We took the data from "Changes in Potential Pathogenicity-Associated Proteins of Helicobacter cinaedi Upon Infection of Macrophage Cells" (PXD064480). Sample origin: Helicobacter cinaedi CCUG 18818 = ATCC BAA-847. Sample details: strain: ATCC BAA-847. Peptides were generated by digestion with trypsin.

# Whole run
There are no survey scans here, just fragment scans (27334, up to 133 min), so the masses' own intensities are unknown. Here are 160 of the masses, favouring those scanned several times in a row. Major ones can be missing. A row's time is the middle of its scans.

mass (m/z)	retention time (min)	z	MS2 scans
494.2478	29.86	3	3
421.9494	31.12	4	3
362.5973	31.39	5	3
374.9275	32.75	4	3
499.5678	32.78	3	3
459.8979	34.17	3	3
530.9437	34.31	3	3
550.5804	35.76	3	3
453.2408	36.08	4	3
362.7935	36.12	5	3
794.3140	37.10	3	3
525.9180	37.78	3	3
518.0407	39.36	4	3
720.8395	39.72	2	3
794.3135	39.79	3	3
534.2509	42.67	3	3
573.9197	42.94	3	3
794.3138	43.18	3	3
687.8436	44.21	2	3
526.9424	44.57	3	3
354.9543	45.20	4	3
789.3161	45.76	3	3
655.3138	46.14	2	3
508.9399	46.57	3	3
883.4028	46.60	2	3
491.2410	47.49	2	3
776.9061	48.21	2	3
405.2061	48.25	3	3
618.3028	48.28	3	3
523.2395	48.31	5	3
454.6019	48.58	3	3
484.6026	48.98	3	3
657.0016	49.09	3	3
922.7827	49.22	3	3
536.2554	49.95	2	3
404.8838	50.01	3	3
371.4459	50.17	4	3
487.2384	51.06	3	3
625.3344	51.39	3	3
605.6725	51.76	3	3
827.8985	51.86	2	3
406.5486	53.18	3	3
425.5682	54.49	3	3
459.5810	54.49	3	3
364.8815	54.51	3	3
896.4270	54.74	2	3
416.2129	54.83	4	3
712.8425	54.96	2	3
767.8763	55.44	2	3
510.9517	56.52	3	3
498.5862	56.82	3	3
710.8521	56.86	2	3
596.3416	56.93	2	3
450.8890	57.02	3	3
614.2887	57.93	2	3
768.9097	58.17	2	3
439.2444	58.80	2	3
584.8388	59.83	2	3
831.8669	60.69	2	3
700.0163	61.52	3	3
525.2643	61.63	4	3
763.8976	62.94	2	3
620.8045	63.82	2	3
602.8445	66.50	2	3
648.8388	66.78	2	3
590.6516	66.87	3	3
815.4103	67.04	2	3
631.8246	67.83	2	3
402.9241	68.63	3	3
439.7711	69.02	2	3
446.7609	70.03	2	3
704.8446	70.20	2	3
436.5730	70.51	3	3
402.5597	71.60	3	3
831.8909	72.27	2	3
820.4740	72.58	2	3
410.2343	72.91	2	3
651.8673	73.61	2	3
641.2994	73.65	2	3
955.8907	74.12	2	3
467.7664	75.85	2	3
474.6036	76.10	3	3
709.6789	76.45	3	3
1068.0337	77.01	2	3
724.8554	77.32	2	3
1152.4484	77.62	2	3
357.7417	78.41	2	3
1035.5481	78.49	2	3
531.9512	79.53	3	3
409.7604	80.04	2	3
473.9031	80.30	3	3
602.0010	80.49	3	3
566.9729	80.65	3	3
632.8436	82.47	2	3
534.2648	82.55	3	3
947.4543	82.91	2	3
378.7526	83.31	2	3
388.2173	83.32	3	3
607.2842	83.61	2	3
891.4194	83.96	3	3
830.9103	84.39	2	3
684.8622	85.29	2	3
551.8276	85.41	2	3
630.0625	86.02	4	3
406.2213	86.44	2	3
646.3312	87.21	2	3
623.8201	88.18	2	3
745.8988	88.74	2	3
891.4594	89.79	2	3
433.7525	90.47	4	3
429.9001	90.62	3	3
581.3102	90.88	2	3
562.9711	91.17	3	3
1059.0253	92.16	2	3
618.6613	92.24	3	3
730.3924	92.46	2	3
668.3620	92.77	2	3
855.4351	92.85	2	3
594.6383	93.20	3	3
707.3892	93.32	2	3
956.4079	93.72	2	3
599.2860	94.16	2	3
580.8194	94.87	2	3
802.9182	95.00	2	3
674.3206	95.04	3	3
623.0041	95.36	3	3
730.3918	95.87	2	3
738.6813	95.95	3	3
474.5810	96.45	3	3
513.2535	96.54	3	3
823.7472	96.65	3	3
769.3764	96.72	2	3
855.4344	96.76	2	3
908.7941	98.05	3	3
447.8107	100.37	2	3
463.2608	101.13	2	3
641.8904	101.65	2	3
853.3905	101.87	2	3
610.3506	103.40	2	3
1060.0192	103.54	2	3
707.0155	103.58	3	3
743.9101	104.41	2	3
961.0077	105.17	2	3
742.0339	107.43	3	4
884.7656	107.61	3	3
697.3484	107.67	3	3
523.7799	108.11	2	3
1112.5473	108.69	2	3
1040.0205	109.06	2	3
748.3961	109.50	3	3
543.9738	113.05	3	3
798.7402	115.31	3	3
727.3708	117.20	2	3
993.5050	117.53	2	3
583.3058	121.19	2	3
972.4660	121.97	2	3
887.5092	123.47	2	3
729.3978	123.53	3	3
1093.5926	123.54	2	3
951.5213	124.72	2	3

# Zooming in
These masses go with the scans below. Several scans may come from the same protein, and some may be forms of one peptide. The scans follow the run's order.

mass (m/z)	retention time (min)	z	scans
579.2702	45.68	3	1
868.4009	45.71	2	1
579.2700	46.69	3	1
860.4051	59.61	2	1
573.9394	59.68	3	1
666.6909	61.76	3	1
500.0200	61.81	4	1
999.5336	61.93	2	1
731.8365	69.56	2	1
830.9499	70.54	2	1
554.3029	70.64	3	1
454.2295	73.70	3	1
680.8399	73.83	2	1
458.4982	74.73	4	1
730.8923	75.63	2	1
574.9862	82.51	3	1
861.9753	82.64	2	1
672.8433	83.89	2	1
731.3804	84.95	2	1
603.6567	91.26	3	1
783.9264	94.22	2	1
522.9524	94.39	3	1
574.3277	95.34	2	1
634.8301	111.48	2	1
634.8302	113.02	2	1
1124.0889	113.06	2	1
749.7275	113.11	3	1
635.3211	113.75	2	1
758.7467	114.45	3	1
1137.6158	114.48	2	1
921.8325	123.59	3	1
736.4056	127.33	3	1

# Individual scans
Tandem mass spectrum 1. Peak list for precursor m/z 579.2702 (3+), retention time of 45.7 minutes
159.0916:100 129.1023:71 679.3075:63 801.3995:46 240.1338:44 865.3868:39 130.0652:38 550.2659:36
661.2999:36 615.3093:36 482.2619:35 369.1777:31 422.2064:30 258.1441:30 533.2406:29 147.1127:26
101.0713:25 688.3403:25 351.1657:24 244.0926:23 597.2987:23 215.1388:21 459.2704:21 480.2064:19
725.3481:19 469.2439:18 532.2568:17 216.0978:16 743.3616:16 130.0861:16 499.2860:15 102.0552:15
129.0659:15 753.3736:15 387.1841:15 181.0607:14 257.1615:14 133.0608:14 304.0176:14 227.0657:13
Likeliest peptide: EKELQDQWEQM(+15.99)QK - 99%
Peak labels: {"imm(Q)": 101.0713, "a1": 102.0552, "y1-18": 129.1023, "y1-17": 130.0861, "y1": 147.1127, "imm(W)": 159.0916, "int QD-28": 216.0978, "b2-18": 240.1338, "int QD": 244.0926, "y2-18": 257.1615, "b2": 258.1441, "b3-18": 369.1777, "b3": 387.1841, "y3": 422.2064, "b4-18": 482.2619, "int KELQ": 499.2860, "y4-18": 532.2568, "y4-17": 533.2406, "y4": 550.2659, "y5-64": 615.3093, "y5-18": 661.2999, "y5": 679.3075, "b6-18": 725.3481, "b6": 743.3616, "y6": 865.3868}

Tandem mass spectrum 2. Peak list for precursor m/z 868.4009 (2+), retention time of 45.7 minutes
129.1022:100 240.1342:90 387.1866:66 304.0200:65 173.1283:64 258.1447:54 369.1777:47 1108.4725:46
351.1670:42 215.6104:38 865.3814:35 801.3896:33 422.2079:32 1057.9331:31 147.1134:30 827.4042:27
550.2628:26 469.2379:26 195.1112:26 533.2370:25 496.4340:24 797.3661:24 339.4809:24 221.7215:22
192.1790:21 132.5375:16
Same neutral mass as scan 1, in a different charge state and at about the same time. The peaks in common include that scan's b2, b3, y1, y3, y4 and y6.
Likeliest peptide: EKELQDQWEQM(+15.99)QK - 99%
Peak labels: {"y1-18": 129.1022, "y1": 147.1134, "b2-18": 240.1342, "b2": 258.1447, "b3-18": 369.1777, "b3": 387.1866, "y3": 422.2079, "y4-17": 533.2370, "y4": 550.2628, "y6-64": 801.3896, "y6": 865.3814, "y8": 1108.4725}

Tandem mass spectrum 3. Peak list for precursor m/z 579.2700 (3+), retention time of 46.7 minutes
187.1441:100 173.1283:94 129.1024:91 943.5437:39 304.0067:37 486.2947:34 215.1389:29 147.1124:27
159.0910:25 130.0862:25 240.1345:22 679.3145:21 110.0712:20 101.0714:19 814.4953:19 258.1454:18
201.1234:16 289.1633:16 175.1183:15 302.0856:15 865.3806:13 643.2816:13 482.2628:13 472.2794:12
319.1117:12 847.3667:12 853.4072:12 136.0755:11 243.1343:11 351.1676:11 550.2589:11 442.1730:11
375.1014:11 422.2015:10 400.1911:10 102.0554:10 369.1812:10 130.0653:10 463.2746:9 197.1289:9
The same precursor as scan 1. Recurring here: that scan's b2, y1, y3, y4, y5 and y6.
Likeliest peptide: EKELQDQWEQM(+15.99)QK - 99%
Peak labels: {"imm(Q)": 101.0714, "a1": 102.0554, "y1-18": 129.1024, "y1-17": 130.0862, "y1": 147.1124, "imm(W)": 159.0910, "b2-18": 240.1345, "b2": 258.1454, "b3-18": 369.1812, "y3": 422.2015, "b4-18": 482.2628, "y4": 550.2589, "y5": 679.3145, "y6-18": 847.3667, "b7-18": 853.4072, "y6": 865.3806}

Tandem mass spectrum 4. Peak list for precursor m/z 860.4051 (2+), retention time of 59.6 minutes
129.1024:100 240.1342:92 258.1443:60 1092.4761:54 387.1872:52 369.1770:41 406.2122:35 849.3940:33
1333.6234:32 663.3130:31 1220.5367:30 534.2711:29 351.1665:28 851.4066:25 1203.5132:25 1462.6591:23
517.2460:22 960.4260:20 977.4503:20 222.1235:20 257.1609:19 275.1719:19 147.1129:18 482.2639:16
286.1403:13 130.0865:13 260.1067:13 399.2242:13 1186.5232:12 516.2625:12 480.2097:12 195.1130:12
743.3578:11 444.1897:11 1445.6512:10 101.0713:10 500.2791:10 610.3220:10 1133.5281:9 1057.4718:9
Relative to scan 2, the neutral mass is about 15.99 Da lighter. Shared peaks include scan 2's b2, b3 and y1. Shifted by that mass: scan 2's y3 to 406.2122, y4 to 534.2711, y6 to 849.3940, y8 to 1092.4761.
Likeliest peptide: EKELQDQWEQMQK - 99%
Peak labels: {"imm(Q)": 101.0713, "y1-18": 129.1024, "y1-17": 130.0865, "y1": 147.1129, "b2-18": 240.1342, "y2-18": 257.1609, "b2": 258.1443, "int QM": 260.1067, "y2": 275.1719, "b3-18": 369.1770, "b3": 387.1872, "y3": 406.2122, "int QWE": 444.1897, "b4-18": 482.2639, "y4-18": 516.2625, "y4-17": 517.2460, "y4": 534.2711, "b5-18": 610.3220, "y5": 663.3130, "b6": 743.3578, "y6": 849.3940, "precursor-18^2": 851.4066, "y7-17": 960.4260, "y7": 977.4503, "y8": 1092.4761, "y9-17": 1203.5132, "y9": 1220.5367, "y10": 1333.6234, "b11": 1445.6512, "y11": 1462.6591}

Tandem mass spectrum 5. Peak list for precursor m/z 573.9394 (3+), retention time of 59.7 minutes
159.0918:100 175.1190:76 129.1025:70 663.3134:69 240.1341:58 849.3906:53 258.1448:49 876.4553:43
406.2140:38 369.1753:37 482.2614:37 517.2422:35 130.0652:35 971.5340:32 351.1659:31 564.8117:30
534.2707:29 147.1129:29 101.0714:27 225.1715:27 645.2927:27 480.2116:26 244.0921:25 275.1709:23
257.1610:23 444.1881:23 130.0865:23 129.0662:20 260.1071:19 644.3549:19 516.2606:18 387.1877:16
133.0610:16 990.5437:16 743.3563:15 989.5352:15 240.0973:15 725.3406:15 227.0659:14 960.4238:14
The same neutral mass as scan 4, at another charge and at about the same time. The peaks in common include that scan's b3, b6, y1, y2, y3, y4, y5 and y6.
Likeliest peptide: EKELQDQWEQMQK - 99%
Peak labels: {"imm(Q)": 101.0714, "y1-18": 129.1025, "y1-17": 130.0865, "y1": 147.1129, "imm(W)": 159.0918, "b2-18": 240.1341, "int QD": 244.0921, "y2-18": 257.1610, "b2": 258.1448, "int QM": 260.1071, "y2": 275.1709, "b3-18": 369.1753, "b3": 387.1877, "y3": 406.2140, "int QWE": 444.1881, "b4-18": 482.2614, "y4-18": 516.2606, "y4-17": 517.2422, "y4": 534.2707, "y5": 663.3134, "b6-18": 725.3406, "b6": 743.3563, "y6": 849.3906, "y7-17": 960.4238}

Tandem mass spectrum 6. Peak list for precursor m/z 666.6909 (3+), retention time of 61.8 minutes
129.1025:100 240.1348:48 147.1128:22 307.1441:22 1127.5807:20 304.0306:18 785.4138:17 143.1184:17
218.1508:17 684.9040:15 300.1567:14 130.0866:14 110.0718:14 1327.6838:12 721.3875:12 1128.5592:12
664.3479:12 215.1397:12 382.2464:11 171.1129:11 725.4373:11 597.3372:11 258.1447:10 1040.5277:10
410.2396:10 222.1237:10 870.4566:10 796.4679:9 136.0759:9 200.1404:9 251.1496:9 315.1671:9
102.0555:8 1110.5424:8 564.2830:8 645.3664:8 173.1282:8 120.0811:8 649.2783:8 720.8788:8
Likeliest peptide: EKGIEISLSDEAKEHIAK isolated at M+1 - 99%
Peak labels: {"a1": 102.0555, "imm(H)": 110.0718, "y1-18": 129.1025, "y1-17": 130.0866, "int GI-28": 143.1184, "y1": 147.1128, "int GI": 171.1129, "y2-18": 200.1404, "y2": 218.1508, "b2-18": 240.1348, "int HI": 251.1496, "b2": 258.1447, "int GIE": 300.1567, "b3": 315.1671, "b4-18": 410.2396, "y10^2": 564.2830, "y5": 597.3372, "y12^2": 664.3479, "y13^2": 720.8788, "y6": 725.4373, "y14^2": 785.4138, "y7": 796.4679, "y16^2": 870.4566, "y9": 1040.5277, "y10-17": 1110.5424, "y10": 1127.5807, "y12": 1327.6838}

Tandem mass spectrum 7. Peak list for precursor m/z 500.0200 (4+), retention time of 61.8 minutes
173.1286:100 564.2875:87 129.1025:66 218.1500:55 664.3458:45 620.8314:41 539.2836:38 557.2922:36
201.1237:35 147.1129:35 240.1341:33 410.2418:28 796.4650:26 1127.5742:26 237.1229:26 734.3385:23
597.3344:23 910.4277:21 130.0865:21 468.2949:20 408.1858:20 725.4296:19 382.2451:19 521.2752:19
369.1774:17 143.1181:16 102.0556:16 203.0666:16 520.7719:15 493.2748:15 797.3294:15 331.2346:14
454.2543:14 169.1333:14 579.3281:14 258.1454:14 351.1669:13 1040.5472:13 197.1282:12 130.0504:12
Likeliest peptide: EKGIEISLSDEAKEHIAK - 99%
Peak labels: {"a1": 102.0556, "y1-18": 129.1025, "y1-17": 130.0865, "y1": 147.1129, "y2-17": 201.1237, "int SD": 203.0666, "y2": 218.1500, "b2-18": 240.1341, "b2": 258.1454, "y3": 331.2346, "b4-18": 410.2418, "y8-18^2": 454.2543, "y4": 468.2949, "y9^2": 520.7719, "y9^2 iso1": 521.2752, "b5-18": 539.2836, "b5": 557.2922, "y10^2": 564.2875, "y5-18": 579.3281, "y5": 597.3344, "y11^2": 620.8314, "y12^2": 664.3458, "y6": 725.4296, "y7": 796.4650, "y9": 1040.5472, "y10": 1127.5742}

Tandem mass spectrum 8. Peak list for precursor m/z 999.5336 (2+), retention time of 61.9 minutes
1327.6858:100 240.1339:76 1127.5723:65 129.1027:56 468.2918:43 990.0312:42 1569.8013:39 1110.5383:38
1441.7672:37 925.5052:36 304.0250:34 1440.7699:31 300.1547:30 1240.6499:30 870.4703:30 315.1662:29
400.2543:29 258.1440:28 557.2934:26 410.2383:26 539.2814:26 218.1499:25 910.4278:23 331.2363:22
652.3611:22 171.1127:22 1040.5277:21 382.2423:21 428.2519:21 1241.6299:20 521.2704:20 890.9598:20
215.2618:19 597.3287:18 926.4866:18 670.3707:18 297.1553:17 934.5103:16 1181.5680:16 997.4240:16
Likeliest peptide: EKGIEISLSDEAKEHIAK isolated at M+1 - 99%
Peak labels: {"y1-18": 129.1027, "int GI": 171.1127, "y2": 218.1499, "b2-18": 240.1339, "b2": 258.1440, "b3-18": 297.1553, "int GIE": 300.1547, "b3": 315.1662, "y3": 331.2363, "a4": 400.2543, "b4-18": 410.2383, "b4": 428.2519, "y4": 468.2918, "b5-18": 539.2814, "b5": 557.2934, "y5": 597.3287, "b6-18": 652.3611, "b6": 670.3707, "y16^2": 870.4703, "y8": 925.5052, "y17^2": 934.5103, "precursor-18^2": 990.0312, "y9": 1040.5277, "y10-17": 1110.5383, "y10": 1127.5723, "y11": 1240.6499, "y12": 1327.6858, "y13": 1440.7699, "y13 iso1": 1441.7672, "y14": 1569.8013}

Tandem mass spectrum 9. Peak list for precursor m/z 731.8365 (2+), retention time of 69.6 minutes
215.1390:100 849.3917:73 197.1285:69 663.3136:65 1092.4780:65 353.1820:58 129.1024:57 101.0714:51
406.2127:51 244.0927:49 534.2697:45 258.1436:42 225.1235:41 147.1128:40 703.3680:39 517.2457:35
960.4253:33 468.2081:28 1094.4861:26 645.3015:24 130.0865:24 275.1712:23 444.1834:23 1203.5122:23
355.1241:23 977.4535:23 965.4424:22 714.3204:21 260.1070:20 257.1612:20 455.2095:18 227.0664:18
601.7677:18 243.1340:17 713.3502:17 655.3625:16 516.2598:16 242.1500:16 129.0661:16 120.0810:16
Against scan 4, this peptide measures about 257.14 Da lighter. The peaks in common include scan 4's y1, y2, y3, y4, y5, y6, y7 and y8.
Likeliest peptide: ELQDQWEQMQK - 99%
Peak labels: {"imm(Q)": 101.0714, "y1-18": 129.1024, "y1-17": 130.0865, "y1": 147.1128, "a2": 215.1390, "b2-18": 225.1235, "int LQ": 242.1500, "b2": 243.1340, "int QD": 244.0927, "y2-18": 257.1612, "y2-17": 258.1436, "int QM": 260.1070, "y2": 275.1712, "b3-18": 353.1820, "y3": 406.2127, "b4-18": 468.2081, "y4-18": 516.2598, "y4-17": 517.2457, "y4": 534.2697, "y9-18^2": 601.7677, "y5-18": 645.3015, "y5": 663.3136, "y6": 849.3917, "y7-17": 960.4253, "y7": 977.4535, "y8": 1092.4780, "y9-17": 1203.5122}

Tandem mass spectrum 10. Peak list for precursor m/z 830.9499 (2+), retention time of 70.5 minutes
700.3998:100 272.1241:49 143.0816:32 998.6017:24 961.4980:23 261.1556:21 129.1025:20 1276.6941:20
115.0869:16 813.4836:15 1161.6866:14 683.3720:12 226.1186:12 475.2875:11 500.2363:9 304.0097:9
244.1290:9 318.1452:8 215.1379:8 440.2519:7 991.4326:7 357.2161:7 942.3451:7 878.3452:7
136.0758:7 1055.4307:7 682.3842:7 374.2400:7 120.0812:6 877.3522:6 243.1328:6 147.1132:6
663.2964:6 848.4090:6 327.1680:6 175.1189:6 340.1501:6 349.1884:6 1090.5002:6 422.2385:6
Likeliest peptide: AAEIDYGKIPQTLNK - 99%
Peak labels: {"a2": 115.0869, "y1-18": 129.1025, "imm(Y)": 136.0758, "b2": 143.0816, "y1": 147.1132, "int TL": 215.1379, "int PQ": 226.1186, "int EI": 243.1328, "a3": 244.1290, "y2": 261.1556, "b3": 272.1241, "int PQT": 327.1680, "int YGK": 349.1884, "y3-17": 357.2161, "y3": 374.2400, "int IPQT": 440.2519, "y4": 475.2875, "b5": 500.2363, "b6": 663.2964, "y6-18": 682.3842, "y6-17": 683.3720, "y6": 700.3998, "y7": 813.4836, "b8": 848.4090, "b9": 961.4980, "y9": 998.6017, "y11": 1276.6941}

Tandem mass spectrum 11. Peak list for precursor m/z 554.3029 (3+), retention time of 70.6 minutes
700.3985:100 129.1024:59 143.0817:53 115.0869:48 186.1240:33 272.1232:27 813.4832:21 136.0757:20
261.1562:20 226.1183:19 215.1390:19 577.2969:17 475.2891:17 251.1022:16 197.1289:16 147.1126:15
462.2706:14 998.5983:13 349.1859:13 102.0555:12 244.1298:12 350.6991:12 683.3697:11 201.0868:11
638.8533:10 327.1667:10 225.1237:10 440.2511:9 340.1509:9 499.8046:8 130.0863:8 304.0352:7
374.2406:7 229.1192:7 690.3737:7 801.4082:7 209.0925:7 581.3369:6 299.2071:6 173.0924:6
The same neutral mass as scan 10, at another charge and at about the same time. Shared peaks include scan 10's b3, y1, y2, y3, y4, y6, y7 and y9.
Likeliest peptide: AAEIDYGKIPQTLNK - 99%
Peak labels: {"imm(E)": 102.0555, "a2": 115.0869, "y1-18": 129.1024, "y1-17": 130.0863, "imm(Y)": 136.0757, "b2": 143.0817, "y1": 147.1126, "int AE-28": 173.0924, "int GK": 186.1240, "int TL-18": 197.1289, "int AE": 201.0868, "int TL": 215.1390, "int PQ": 226.1183, "int ID": 229.1192, "a3": 244.1298, "y2": 261.1562, "b3": 272.1232, "int GKI": 299.2071, "int PQT": 327.1667, "int YGK": 349.1859, "y6^2": 350.6991, "y3": 374.2406, "int IPQT": 440.2511, "int YGKI": 462.2706, "y4": 475.2891, "y9^2": 499.8046, "y10^2": 581.3369, "y11^2": 638.8533, "y6-17": 683.3697, "y6": 700.3985, "y7": 813.4832, "y9": 998.5983}

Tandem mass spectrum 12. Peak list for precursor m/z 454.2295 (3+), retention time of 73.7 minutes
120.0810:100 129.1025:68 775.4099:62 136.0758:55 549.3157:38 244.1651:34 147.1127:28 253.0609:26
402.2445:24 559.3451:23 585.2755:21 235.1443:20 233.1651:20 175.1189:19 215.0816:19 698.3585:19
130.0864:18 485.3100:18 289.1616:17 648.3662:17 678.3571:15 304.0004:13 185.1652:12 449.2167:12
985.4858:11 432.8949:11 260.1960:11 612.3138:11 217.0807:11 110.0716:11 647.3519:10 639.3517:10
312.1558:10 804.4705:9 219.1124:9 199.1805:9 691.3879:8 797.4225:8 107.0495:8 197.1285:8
Likeliest peptide: M(+15.99)YFKPEFLNR - 99%
Peak labels: {"imm(F)": 120.0810, "imm(Y)": 136.0758, "y1": 175.1189, "y2": 289.1616, "y3": 402.2445, "precursor-64^3": 432.8949, "y4": 549.3157, "b9-17^2": 585.2755, "y5": 678.3571, "y6": 775.4099}

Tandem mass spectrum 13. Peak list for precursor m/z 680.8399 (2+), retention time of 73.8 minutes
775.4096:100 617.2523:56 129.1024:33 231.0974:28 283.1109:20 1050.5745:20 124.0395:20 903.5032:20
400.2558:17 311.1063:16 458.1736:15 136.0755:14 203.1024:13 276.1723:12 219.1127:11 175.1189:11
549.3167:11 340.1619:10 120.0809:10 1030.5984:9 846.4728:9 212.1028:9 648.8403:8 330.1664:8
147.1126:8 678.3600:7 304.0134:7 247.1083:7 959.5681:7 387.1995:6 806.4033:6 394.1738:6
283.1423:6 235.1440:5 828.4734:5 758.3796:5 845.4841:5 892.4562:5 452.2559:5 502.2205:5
The same neutral mass as scan 12, at another charge and at about the same time. Shared peaks include scan 12's y1, y4, y5 and y6.
Likeliest peptide: M(+15.99)YFKPEFLNR - 99%
Peak labels: {"imm(F)": 120.0809, "imm(Y)": 136.0755, "y1": 175.1189, "b2-64": 247.1083, "int FK": 276.1723, "a2": 283.1109, "b2": 311.1063, "b3-64": 394.1738, "y7^2": 452.2559, "b3": 458.1736, "y4": 549.3167, "precursor-64^2": 648.8403, "y5": 678.3600, "y6-17": 758.3796, "y6": 775.4096, "y7": 903.5032, "y8": 1050.5745}

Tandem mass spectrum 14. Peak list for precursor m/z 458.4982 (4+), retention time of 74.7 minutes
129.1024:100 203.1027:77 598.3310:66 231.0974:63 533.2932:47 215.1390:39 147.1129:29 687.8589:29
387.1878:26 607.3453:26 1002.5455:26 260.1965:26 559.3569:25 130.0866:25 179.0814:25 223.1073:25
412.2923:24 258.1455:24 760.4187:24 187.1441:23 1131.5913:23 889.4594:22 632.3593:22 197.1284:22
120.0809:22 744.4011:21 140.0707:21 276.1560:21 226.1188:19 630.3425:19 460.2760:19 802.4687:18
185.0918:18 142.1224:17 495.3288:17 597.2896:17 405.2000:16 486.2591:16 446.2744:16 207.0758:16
Likeliest peptide: ITEIDKELENLKEEK - 99%
Peak labels: {"y1-18": 129.1024, "y1-17": 130.0866, "y1": 147.1129, "a2": 187.1441, "b2-18": 197.1284, "y3^2": 203.1027, "b2": 215.1390, "int TE": 231.0974, "y2-18": 258.1455, "y2": 276.1560, "y3-18": 387.1878, "y3": 405.2000, "int EIDK": 486.2591, "y4": 533.2932, "y10^2": 630.3425, "y11^2": 687.8589, "y12^2": 744.4011, "y6": 760.4187, "y7": 889.4594, "y8": 1002.5455, "y9": 1131.5913}

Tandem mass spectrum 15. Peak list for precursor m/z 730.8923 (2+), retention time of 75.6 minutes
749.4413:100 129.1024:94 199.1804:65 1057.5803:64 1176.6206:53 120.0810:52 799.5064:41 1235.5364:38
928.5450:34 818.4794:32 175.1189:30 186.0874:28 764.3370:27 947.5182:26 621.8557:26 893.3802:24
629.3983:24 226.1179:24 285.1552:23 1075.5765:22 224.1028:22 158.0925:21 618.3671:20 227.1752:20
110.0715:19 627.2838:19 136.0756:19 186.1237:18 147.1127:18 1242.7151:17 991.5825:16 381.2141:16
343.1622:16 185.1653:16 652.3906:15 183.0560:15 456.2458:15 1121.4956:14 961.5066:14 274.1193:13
Likeliest peptide: NAVTQESIASVVSR - 99%
Peak labels: {"a2": 158.0925, "y1": 175.1189, "b2": 186.0874, "b3": 285.1552, "y8": 818.4794, "y9": 947.5182, "y10": 1075.5765, "y11": 1176.6206}

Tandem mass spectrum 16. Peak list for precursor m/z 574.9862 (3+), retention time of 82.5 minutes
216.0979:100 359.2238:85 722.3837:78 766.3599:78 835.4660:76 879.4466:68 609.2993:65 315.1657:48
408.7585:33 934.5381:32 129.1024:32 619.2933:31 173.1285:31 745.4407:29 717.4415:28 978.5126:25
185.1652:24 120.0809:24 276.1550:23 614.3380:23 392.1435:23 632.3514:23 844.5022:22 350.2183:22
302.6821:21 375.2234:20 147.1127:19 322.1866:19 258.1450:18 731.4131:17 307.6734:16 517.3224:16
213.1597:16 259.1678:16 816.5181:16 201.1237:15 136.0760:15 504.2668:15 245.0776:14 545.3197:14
Likeliest peptide: RKPYSIVLFDEVEK - 99%
Peak labels: {"imm(F)": 120.0809, "y1-18": 129.1024, "imm(Y)": 136.0760, "y1": 147.1127, "y2-18": 258.1450, "y2": 276.1550, "b5-18^2": 307.6734, "y3": 375.2234, "int FDE": 392.1435, "y4": 504.2668, "a4": 517.3224, "b4": 545.3197, "b5-18": 614.3380, "y5": 619.2933, "b5": 632.3514, "a6": 717.4415, "b6": 745.4407, "y6": 766.3599, "b7": 844.5022, "y7": 879.4466, "y8": 978.5126}

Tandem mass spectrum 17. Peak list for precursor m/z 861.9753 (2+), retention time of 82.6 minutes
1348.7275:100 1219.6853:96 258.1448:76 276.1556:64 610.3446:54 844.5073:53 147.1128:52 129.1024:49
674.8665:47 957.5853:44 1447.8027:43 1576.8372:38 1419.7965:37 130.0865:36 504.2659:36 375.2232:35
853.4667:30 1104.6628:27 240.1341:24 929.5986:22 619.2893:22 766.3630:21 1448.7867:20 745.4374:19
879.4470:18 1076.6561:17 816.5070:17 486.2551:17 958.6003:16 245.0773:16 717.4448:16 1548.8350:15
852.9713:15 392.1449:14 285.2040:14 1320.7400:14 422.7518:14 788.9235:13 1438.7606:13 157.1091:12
Same neutral mass as scan 16, in a different charge state and at about the same time. Shared peaks include scan 16's b7, y1, y2, y3, y4, y5, y6 and y7.
Likeliest peptide: RKPYSIVLFDEVEK - 99%
Peak labels: {"y1-18": 129.1024, "y1-17": 130.0865, "y1": 147.1128, "int DE": 245.0773, "y2-18": 258.1448, "y2": 276.1556, "b2": 285.2040, "y3": 375.2232, "int FDE": 392.1449, "b7^2": 422.7518, "y4-18": 486.2551, "y4": 504.2659, "b10^2": 610.3446, "y5": 619.2893, "b11^2": 674.8665, "a6": 717.4448, "b6": 745.4374, "y6": 766.3630, "b13^2": 788.9235, "a7": 816.5070, "b7": 844.5073, "precursor-18^2": 852.9713, "precursor-17^2": 853.4667, "y7": 879.4470, "a8": 929.5986, "b8": 957.5853, "a9": 1076.6561, "b9": 1104.6628, "b10": 1219.6853, "a11": 1320.7400, "b11": 1348.7275, "a12": 1419.7965, "y12": 1438.7606, "b12": 1447.8027, "y13-18": 1548.8350, "b13": 1576.8372}

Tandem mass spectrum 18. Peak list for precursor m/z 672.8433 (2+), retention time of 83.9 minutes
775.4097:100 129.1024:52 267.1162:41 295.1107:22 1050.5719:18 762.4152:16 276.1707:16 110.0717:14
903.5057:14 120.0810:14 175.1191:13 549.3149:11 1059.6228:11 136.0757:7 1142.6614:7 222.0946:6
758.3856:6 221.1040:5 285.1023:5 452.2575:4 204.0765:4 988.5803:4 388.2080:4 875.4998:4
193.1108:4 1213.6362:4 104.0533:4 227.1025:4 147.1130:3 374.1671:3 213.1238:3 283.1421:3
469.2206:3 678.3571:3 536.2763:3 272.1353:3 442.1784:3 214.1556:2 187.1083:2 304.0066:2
Relative to scan 13, this peptide measures about 15.99 Da lighter. Recurring here: scan 13's y1, y4, y5, y6, y7, y7^2 and y8. Moved by the same mass: scan 13's b2 to 295.1107, b3 to 442.1784.
Likeliest peptide: MYFKPEFLNR - 99%
Peak labels: {"imm(M)": 104.0533, "imm(F)": 120.0810, "imm(Y)": 136.0757, "y1": 175.1191, "int PE": 227.1025, "a2": 267.1162, "y2-17": 272.1353, "int FK": 276.1707, "b2": 295.1107, "y6^2": 388.2080, "b3": 442.1784, "y7^2": 452.2575, "y4": 549.3149, "y5": 678.3571, "y6-17": 758.3856, "y6": 775.4097, "y7": 903.5057, "y8": 1050.5719, "y9": 1213.6362}

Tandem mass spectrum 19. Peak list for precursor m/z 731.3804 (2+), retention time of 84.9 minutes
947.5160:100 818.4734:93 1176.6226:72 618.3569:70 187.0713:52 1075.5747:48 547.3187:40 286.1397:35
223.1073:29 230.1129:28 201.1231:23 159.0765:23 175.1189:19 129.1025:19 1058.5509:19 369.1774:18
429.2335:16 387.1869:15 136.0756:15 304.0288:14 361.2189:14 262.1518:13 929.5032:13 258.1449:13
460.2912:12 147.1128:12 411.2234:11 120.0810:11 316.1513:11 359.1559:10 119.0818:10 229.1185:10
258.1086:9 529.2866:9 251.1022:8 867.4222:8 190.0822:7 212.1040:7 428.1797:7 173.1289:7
Against scan 15, this peptide measures about 0.98 Da heavier. Shared peaks include scan 15's y1, y8, y9, y10 and y11. Moved by the same mass: scan 15's b3 to 286.1397.
Likeliest peptide: N(+0.98)AVTQESIASVVSR - 98%
Peak labels: {"a2": 159.0765, "int VT-28": 173.1289, "y1": 175.1189, "b2": 187.0713, "int VT": 201.1231, "int TQ-18": 212.1040, "int TQ": 230.1129, "int QE": 258.1086, "a3": 258.1449, "y2": 262.1518, "b3": 286.1397, "int TQE": 359.1559, "y3": 361.2189, "b4-18": 369.1774, "b4": 387.1869, "y4": 460.2912, "y10-18^2": 529.2866, "y5": 547.3187, "y6": 618.3569, "y8": 818.4734, "y9-18": 929.5032, "y9": 947.5160, "y10-17": 1058.5509, "y10": 1075.5747, "y11": 1176.6226}

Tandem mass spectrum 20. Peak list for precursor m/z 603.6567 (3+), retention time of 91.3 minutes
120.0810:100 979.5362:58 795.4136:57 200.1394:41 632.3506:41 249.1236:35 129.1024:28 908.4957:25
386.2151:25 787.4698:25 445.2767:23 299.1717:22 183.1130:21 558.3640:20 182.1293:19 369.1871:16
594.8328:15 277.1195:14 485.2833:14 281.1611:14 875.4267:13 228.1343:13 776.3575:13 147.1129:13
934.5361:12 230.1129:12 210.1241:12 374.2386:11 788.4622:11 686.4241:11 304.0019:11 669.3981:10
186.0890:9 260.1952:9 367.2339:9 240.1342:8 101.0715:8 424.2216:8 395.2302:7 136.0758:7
Likeliest peptide: FEQEKNVFTQIANIK - 99%
Peak labels: {"imm(Q)": 101.0715, "imm(F)": 120.0810, "y1-18": 129.1024, "y1": 147.1129, "a2": 249.1236, "y2": 260.1952, "b2": 277.1195, "int IAN": 299.1717, "y3": 374.2386, "y4": 445.2767, "y5": 558.3640, "y6-17": 669.3981, "y6": 686.4241, "b6": 776.3575, "y7": 787.4698, "b7": 875.4267, "y8": 934.5361}

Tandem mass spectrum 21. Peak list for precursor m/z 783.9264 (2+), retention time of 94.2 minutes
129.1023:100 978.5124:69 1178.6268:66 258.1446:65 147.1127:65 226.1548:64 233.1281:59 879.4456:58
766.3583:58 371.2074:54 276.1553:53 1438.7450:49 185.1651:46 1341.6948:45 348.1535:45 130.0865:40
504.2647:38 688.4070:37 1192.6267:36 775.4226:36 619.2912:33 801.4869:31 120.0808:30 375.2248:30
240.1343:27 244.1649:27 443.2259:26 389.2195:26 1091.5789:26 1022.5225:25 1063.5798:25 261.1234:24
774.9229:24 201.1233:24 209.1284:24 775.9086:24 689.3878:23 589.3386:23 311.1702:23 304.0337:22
Relative to scan 17, the neutral mass is about 156.10 Da lighter. Recurring here: that scan's y1, y2, y3, y4, y5, y6, y7 and y12. Shifted by that mass: that scan's b6 to 589.3386 (b5 here), b7 to 688.4070 (b6 here), b8 to 801.4869 (b7 here), b10 to 1063.5798 (b9 here), b11 to 1192.6267 (b10 here).
Likeliest peptide: KPYSIVLFDEVEK - 99%
Peak labels: {"imm(F)": 120.0808, "y1-18": 129.1023, "y1-17": 130.0865, "y1": 147.1127, "int SI": 201.1233, "b2-17": 209.1284, "b2": 226.1548, "int PY-28": 233.1281, "y2-18": 258.1446, "int PY": 261.1234, "y2": 276.1553, "int PYS": 348.1535, "b3-18": 371.2074, "y3": 375.2248, "b3": 389.2195, "y4": 504.2647, "b5": 589.3386, "y5": 619.2912, "b6": 688.4070, "y6": 766.3583, "precursor-18^2": 774.9229, "precursor-18^2 iso1": 775.4226, "b7": 801.4869, "y7": 879.4456, "y8": 978.5124, "b9": 1063.5798, "y10": 1178.6268, "b10": 1192.6267, "y11": 1341.6948, "y12": 1438.7450}

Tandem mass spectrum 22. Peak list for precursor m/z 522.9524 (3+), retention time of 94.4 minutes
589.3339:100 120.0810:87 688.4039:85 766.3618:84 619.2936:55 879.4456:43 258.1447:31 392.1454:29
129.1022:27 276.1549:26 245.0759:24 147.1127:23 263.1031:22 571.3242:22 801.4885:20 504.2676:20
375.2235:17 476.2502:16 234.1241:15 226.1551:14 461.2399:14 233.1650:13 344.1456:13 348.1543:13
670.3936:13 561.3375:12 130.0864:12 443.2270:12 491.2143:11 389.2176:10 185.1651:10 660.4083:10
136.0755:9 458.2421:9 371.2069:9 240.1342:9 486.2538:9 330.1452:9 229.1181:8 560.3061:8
The same neutral mass as scan 21, in a different charge state and at about the same time. Recurring here: scan 21's b7, y1, y2, y3, y4, y5, y6 and y7.
Likeliest peptide: KPYSIVLFDEVEK - 99%
Peak labels: {"imm(F)": 120.0810, "y1-18": 129.1022, "y1-17": 130.0864, "imm(Y)": 136.0755, "y1": 147.1127, "b2": 226.1551, "int EV": 229.1181, "int DE": 245.0759, "y2-18": 258.1447, "int FD": 263.1031, "y2": 276.1549, "int PYS-18": 330.1452, "int DEV": 344.1456, "int PYS": 348.1543, "b3-18": 371.2069, "y3": 375.2235, "b3": 389.2176, "int FDE": 392.1454, "b4-18": 458.2421, "int PYSI": 461.2399, "b4": 476.2502, "y4-18": 486.2538, "int FDEV": 491.2143, "y4": 504.2676, "int PYSIV": 560.3061, "a5": 561.3375, "b5-18": 571.3242, "b5": 589.3339, "y5": 619.2936, "a6": 660.4083, "b6-18": 670.3936, "b6": 688.4039, "y6": 766.3618, "b7": 801.4885, "y7": 879.4456}

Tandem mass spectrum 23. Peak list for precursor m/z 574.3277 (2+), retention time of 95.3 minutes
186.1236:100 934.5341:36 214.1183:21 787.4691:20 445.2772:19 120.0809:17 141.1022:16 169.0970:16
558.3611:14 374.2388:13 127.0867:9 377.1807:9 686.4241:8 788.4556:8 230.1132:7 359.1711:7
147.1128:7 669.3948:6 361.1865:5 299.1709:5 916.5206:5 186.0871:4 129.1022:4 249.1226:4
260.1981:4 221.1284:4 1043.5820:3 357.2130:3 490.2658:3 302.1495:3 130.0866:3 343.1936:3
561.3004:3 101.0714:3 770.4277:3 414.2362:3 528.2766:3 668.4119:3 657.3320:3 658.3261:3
Relative to scan 20, this peptide measures about 661.31 Da lighter. The peaks in common include that scan's y1, y2, y3, y4, y5, y6, y7 and y8. Moved by the same mass: that scan's b7 to 214.1183 (b2 here).
Likeliest peptide: NVFTQIANIK - 99%
Peak labels: {"imm(Q)": 101.0714, "imm(F)": 120.0809, "y1-18": 129.1022, "y1-17": 130.0866, "y1": 147.1128, "int AN": 186.0871, "a2": 186.1236, "b2": 214.1183, "int FT-28": 221.1284, "int TQ": 230.1132, "int FT": 249.1226, "y2": 260.1981, "int IAN": 299.1709, "y3-17": 357.2130, "int FTQ-18": 359.1711, "b3": 361.1865, "y3": 374.2388, "int FTQ": 377.1807, "int TQIA": 414.2362, "y4": 445.2772, "int FTQI": 490.2658, "y5": 558.3611, "y6-17": 669.3948, "y6": 686.4241, "y7": 787.4691, "y8-18": 916.5206, "y8": 934.5341}

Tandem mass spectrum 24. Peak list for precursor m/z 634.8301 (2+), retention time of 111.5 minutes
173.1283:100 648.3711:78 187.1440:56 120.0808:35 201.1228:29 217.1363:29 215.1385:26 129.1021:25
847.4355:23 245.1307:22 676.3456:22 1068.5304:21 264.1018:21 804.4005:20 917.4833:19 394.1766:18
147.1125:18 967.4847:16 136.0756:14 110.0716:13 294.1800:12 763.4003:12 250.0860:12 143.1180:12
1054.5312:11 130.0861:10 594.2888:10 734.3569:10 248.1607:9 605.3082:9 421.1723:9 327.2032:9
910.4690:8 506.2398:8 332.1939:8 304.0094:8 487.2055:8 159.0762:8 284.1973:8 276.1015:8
Likeliest peptide: SITGFDPSGIFK - 90%
Peak labels: {"imm(F)": 120.0808, "y1-18": 129.1021, "y1-17": 130.0861, "y1": 147.1125, "int TG": 159.0762, "a2": 173.1283, "int IT-28": 187.1440, "b2": 201.1228, "int IT": 215.1385, "y2": 294.1800, "int TGFD": 421.1723, "y6": 648.3711, "y7": 763.4003, "y8": 910.4690, "y9": 967.4847, "y10": 1068.5304}

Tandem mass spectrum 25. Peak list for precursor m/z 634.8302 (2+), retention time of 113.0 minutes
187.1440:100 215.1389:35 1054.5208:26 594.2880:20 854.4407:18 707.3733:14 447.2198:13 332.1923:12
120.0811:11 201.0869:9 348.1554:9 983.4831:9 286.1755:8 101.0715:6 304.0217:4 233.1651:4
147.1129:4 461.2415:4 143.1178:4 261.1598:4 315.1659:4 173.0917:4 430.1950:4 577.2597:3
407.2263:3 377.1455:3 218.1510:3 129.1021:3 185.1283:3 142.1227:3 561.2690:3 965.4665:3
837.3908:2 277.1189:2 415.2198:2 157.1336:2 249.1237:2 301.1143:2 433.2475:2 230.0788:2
Likeliest peptide: TLAEFLFDNAK - 99%
Peak labels: {"imm(F)": 120.0811, "y1-18": 129.1021, "y1": 147.1129, "int LA-28": 157.1336, "int AE-28": 173.0917, "int LA": 185.1283, "a2": 187.1440, "int AE": 201.0869, "b2": 215.1389, "y2": 218.1510, "int DN": 230.0788, "int FL-28": 233.1651, "int EF-28": 249.1237, "int FL": 261.1598, "int EF": 277.1189, "b3": 286.1755, "int DNA": 301.1143, "y3-17": 315.1659, "y3": 332.1923, "int AEF": 348.1554, "int FDN": 377.1455, "b4": 415.2198, "y4-17": 430.1950, "y4": 447.2198, "int LAEF": 461.2415, "y5-17": 577.2597, "y5": 594.2880, "y6": 707.3733, "y7": 854.4407, "y8-18": 965.4665, "y8": 983.4831, "y9": 1054.5208}

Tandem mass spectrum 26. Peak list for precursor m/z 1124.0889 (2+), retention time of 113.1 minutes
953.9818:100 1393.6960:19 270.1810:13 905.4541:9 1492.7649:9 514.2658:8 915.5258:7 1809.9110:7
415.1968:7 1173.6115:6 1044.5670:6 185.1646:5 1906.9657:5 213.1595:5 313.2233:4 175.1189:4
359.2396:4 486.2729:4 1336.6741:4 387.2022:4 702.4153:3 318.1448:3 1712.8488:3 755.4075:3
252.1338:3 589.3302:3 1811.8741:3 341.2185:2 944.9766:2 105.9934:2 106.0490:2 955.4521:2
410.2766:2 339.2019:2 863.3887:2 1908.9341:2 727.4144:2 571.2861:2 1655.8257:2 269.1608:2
Likeliest peptide: LVGAPPGYVGYEEGGVLTEAIR - 99%
Peak labels: {"y1": 175.1189, "a2": 185.1646, "b2": 213.1595, "int PPG": 252.1338, "b3": 270.1810, "a4": 313.2233, "int PGY": 318.1448, "b4": 341.2185, "y3": 359.2396, "int PPGY": 415.1968, "int PPGYV": 514.2658, "int PPGYVG": 571.2861, "y5": 589.3302, "y6": 702.4153, "a8": 727.4144, "b8": 755.4075, "y17^2": 905.4541, "y9": 915.5258, "y18-18^2": 944.9766, "y18^2": 953.9818, "y10": 1044.5670, "y11": 1173.6115, "y12": 1336.6741, "y13": 1393.6960, "y14": 1492.7649, "y15": 1655.8257, "y16": 1712.8488, "y17": 1809.9110, "y18": 1906.9657}

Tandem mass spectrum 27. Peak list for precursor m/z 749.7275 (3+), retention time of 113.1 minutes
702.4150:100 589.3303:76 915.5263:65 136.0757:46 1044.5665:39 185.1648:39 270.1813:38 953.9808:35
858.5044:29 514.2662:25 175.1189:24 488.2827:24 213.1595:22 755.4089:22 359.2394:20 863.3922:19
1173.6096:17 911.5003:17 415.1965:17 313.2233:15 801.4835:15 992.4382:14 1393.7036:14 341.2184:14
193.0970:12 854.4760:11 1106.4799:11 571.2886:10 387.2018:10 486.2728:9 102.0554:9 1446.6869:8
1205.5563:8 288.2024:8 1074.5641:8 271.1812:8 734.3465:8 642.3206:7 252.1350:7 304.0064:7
Same neutral mass as scan 26, at another charge and at about the same time. Recurring here: scan 26's y3, y5, y6, y9, y10, y11, y13 and y18^2.
Likeliest peptide: LVGAPPGYVGYEEGGVLTEAIR - 99%
Peak labels: {"imm(E)": 102.0554, "imm(Y)": 136.0757, "y1": 175.1189, "a2": 185.1648, "b2": 213.1595, "int PPG": 252.1350, "b3": 270.1813, "y2": 288.2024, "a4": 313.2233, "b4": 341.2184, "y3": 359.2394, "int PPGY": 415.1965, "y4": 488.2827, "int PPGYV": 514.2662, "int PPGYVG": 571.2886, "y5": 589.3303, "y6": 702.4150, "b8": 755.4089, "y7": 801.4835, "b9": 854.4760, "y8": 858.5044, "b10": 911.5003, "y9": 915.5263, "y18^2": 953.9808, "y10": 1044.5665, "b11": 1074.5641, "y11": 1173.6096, "y13": 1393.7036, "b15": 1446.6869}

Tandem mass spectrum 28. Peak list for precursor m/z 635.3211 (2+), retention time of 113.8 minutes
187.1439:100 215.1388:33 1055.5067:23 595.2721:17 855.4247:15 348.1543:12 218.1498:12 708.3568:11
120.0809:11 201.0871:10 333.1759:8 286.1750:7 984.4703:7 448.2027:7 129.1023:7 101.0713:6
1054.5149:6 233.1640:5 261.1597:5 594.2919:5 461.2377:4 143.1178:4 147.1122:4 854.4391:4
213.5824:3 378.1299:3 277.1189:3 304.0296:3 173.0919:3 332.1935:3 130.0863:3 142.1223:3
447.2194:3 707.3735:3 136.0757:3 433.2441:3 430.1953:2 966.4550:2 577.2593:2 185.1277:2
Compared with scan 25, this peptide measures about 0.98 Da heavier. Shared peaks include that scan's b2, b3, y1 and y2. Moved by the same mass: that scan's y3 to 333.1759, y4 to 448.2027, y5 to 595.2721, y6 to 708.3568, y7 to 855.4247.
Likeliest peptide: TLAEFLFDN(+0.98)AK - 98%
Peak labels: {"imm(F)": 120.0809, "y1-18": 129.1023, "y1-17": 130.0863, "y1": 147.1122, "int AE-28": 173.0919, "int LA": 185.1277, "a2": 187.1439, "int AE": 201.0871, "b2": 215.1388, "y2": 218.1498, "int FL-28": 233.1640, "int FL": 261.1597, "int EF": 277.1189, "b3": 286.1750, "y3": 333.1759, "int AEF": 348.1543, "int FDN(+0.98)": 378.1299, "y4-18": 430.1953, "y4": 448.2027, "int LAEF": 461.2377, "y5-18": 577.2593, "y5": 595.2721, "y6": 708.3568, "y7": 855.4247, "y8-18": 966.4550, "y8": 984.4703, "y9": 1055.5067}

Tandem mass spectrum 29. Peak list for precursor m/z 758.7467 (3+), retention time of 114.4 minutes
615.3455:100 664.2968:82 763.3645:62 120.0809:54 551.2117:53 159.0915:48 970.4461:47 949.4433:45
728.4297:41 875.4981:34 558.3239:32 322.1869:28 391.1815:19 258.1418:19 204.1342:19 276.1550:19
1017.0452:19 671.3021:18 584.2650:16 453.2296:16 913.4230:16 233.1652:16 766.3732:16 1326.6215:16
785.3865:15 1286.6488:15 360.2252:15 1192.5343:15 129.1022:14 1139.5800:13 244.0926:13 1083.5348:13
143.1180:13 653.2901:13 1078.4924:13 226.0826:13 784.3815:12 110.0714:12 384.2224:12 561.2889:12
Likeliest peptide: AGLSDANRPIGSFLFLGPTGVGK - 90%
Peak labels: {"imm(F)": 120.0809, "y1-18": 129.1022, "y2": 204.1342, "y4": 360.2252, "y6": 558.3239, "b12-18^2": 561.2889, "y7": 615.3455, "y8": 728.4297, "b8": 785.3865, "y9": 875.4981, "y20^2": 1017.0452, "b12": 1139.5800, "b13": 1286.6488}

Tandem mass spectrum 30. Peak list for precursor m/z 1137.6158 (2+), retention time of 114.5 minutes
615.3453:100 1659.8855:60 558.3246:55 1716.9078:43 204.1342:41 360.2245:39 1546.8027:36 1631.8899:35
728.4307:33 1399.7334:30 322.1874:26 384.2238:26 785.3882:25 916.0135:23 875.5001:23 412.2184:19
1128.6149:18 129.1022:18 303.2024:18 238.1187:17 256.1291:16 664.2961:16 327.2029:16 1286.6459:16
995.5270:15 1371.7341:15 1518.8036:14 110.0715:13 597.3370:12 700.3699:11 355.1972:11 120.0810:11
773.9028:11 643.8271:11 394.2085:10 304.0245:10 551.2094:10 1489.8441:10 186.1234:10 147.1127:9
The same neutral mass as scan 29, in a different charge state and at about the same time. Recurring here: that scan's b8, b13, y2, y4, y6, y7, y8 and y9.
Likeliest peptide: AGLSDANRPIGSFLFLGPTGVGK - 99%
Peak labels: {"imm(F)": 120.0810, "y1-18": 129.1022, "y1": 147.1127, "y2-18": 186.1234, "y2": 204.1342, "int GPT-18": 238.1187, "int GPT": 256.1291, "y3": 303.2024, "int PIGS": 355.1972, "y4": 360.2245, "int PTGVG": 412.2184, "y6": 558.3246, "y7-18": 597.3370, "y7": 615.3453, "b13^2": 643.8271, "b14^2": 700.3699, "y8": 728.4307, "b15^2": 773.9028, "b8": 785.3882, "y9": 875.5001, "y18^2": 916.0135, "b10": 995.5270, "precursor-18^2": 1128.6149, "b13": 1286.6459, "a14": 1371.7341, "b14": 1399.7334, "y15": 1489.8441, "a15": 1518.8036, "b15": 1546.8027, "a16": 1631.8899, "b16": 1659.8855, "b17": 1716.9078}

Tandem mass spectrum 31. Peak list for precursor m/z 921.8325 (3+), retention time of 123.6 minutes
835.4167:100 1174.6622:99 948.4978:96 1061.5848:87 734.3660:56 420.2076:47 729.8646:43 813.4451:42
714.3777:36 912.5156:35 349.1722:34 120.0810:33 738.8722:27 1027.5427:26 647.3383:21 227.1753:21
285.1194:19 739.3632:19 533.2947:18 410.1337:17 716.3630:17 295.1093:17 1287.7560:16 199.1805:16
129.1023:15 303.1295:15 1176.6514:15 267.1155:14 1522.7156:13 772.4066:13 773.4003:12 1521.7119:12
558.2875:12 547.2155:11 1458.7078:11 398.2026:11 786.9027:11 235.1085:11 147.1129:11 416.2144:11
Likeliest peptide: LSDNKGVVVDFSNTIIILTSNIASDK - 99%
Peak labels: {"imm(F)": 120.0810, "y1-18": 129.1023, "y1": 147.1129, "int II-28": 199.1805, "int II": 227.1753, "int FS": 235.1085, "int SNT-18": 285.1194, "int SNT": 303.1295, "y3": 349.1722, "int SNTI": 416.2144, "y4": 420.2076, "y5": 533.2947, "b5": 558.2875, "y6": 647.3383, "b7": 714.3777, "y7-18": 716.3630, "b14-18^2": 729.8646, "y7": 734.3660, "b14^2": 738.8722, "b15-17^2": 786.9027, "b8": 813.4451, "y8": 835.4167, "b9": 912.5156, "y9": 948.4978, "b10": 1027.5427, "y10": 1061.5848, "y11": 1174.6622, "y12": 1287.7560, "b14-18": 1458.7078}

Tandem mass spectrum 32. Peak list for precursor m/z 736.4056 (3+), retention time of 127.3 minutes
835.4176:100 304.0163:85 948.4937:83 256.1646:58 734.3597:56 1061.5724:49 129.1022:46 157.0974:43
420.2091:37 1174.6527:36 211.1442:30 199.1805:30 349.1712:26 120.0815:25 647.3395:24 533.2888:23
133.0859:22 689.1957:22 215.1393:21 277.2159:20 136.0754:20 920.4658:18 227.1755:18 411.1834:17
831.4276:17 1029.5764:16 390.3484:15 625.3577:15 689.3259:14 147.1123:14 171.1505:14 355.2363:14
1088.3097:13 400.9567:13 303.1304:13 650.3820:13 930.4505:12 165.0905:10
Likeliest peptide: GVVVDFSNTIIILTSNIASDK isolated at M+1 - 99%
Peak labels: {"imm(F)": 120.0815, "a2": 129.1022, "y1": 147.1123, "b2": 157.0974, "int II-28": 199.1805, "int TI": 215.1393, "int II": 227.1755, "b3": 256.1646, "int SNT": 303.1304, "y3": 349.1712, "b4": 355.2363, "y4": 420.2091, "y5": 533.2888, "y6": 647.3395, "y7": 734.3597, "y8": 835.4176, "y9": 948.4937, "y10": 1061.5724, "y11": 1174.6527}

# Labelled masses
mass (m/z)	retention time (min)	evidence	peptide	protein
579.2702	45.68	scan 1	EKELQDQWEQM(+15.99)QK	clpA
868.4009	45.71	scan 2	EKELQDQWEQM(+15.99)QK	clpA
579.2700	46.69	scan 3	EKELQDQWEQM(+15.99)QK	clpA
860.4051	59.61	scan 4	EKELQDQWEQMQK	clpA
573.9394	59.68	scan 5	EKELQDQWEQMQK	clpA
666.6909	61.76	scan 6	EKGIEISLSDEAKEHIAK isolated at M+1	clpA
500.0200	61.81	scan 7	EKGIEISLSDEAKEHIAK	clpA
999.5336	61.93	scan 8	EKGIEISLSDEAKEHIAK isolated at M+1	clpA
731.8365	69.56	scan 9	ELQDQWEQMQK	clpA
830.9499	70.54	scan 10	AAEIDYGKIPQTLNK	clpA
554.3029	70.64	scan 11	AAEIDYGKIPQTLNK	clpA
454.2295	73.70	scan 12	M(+15.99)YFKPEFLNR	clpA
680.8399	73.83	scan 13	M(+15.99)YFKPEFLNR	clpA
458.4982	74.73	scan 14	ITEIDKELENLKEEK	clpA
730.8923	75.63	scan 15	NAVTQESIASVVSR	clpA
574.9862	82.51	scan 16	RKPYSIVLFDEVEK	clpA
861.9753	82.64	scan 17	RKPYSIVLFDEVEK	clpA
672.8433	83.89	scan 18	MYFKPEFLNR	clpA
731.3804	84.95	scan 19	N(+0.98)AVTQESIASVVSR	clpA
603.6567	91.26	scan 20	FEQEKNVFTQIANIK	clpA
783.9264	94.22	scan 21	KPYSIVLFDEVEK	clpA
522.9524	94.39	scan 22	KPYSIVLFDEVEK	clpA
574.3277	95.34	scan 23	NVFTQIANIK	clpA
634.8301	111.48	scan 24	SITGFDPSGIFK	-
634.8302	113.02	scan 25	TLAEFLFDNAK	clpA
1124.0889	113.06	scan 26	LVGAPPGYVGYEEGGVLTEAIR	clpA
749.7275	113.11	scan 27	LVGAPPGYVGYEEGGVLTEAIR	clpA
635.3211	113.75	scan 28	TLAEFLFDN(+0.98)AK	clpA
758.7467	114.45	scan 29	AGLSDANRPIGSFLFLGPTGVGK	clpA
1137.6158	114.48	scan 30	AGLSDANRPIGSFLFLGPTGVGK	clpA
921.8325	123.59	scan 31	LSDNKGVVVDFSNTIIILTSNIASDK	clpA
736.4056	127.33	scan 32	GVVVDFSNTIIILTSNIASDK isolated at M+1	clpA

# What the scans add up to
- Scans 1, 2, 3, 4, 5, 6, 7, 8, 9, 10, 11, 12, 13, 14, 15, 16, 17, 18, 19, 20, 21, 22, 23, 25, 26, 27, 28, 29, 30, 31 and 32: 16 peptides of Chaperone protein ClpB (clpA, A0AAI8MLV8). These scans cover residues 440-454, 461-475, 497-524, 531-544, 591-613, 619-629, 648-683, 701-726, 746-755 and 787-804 of its 861 residues.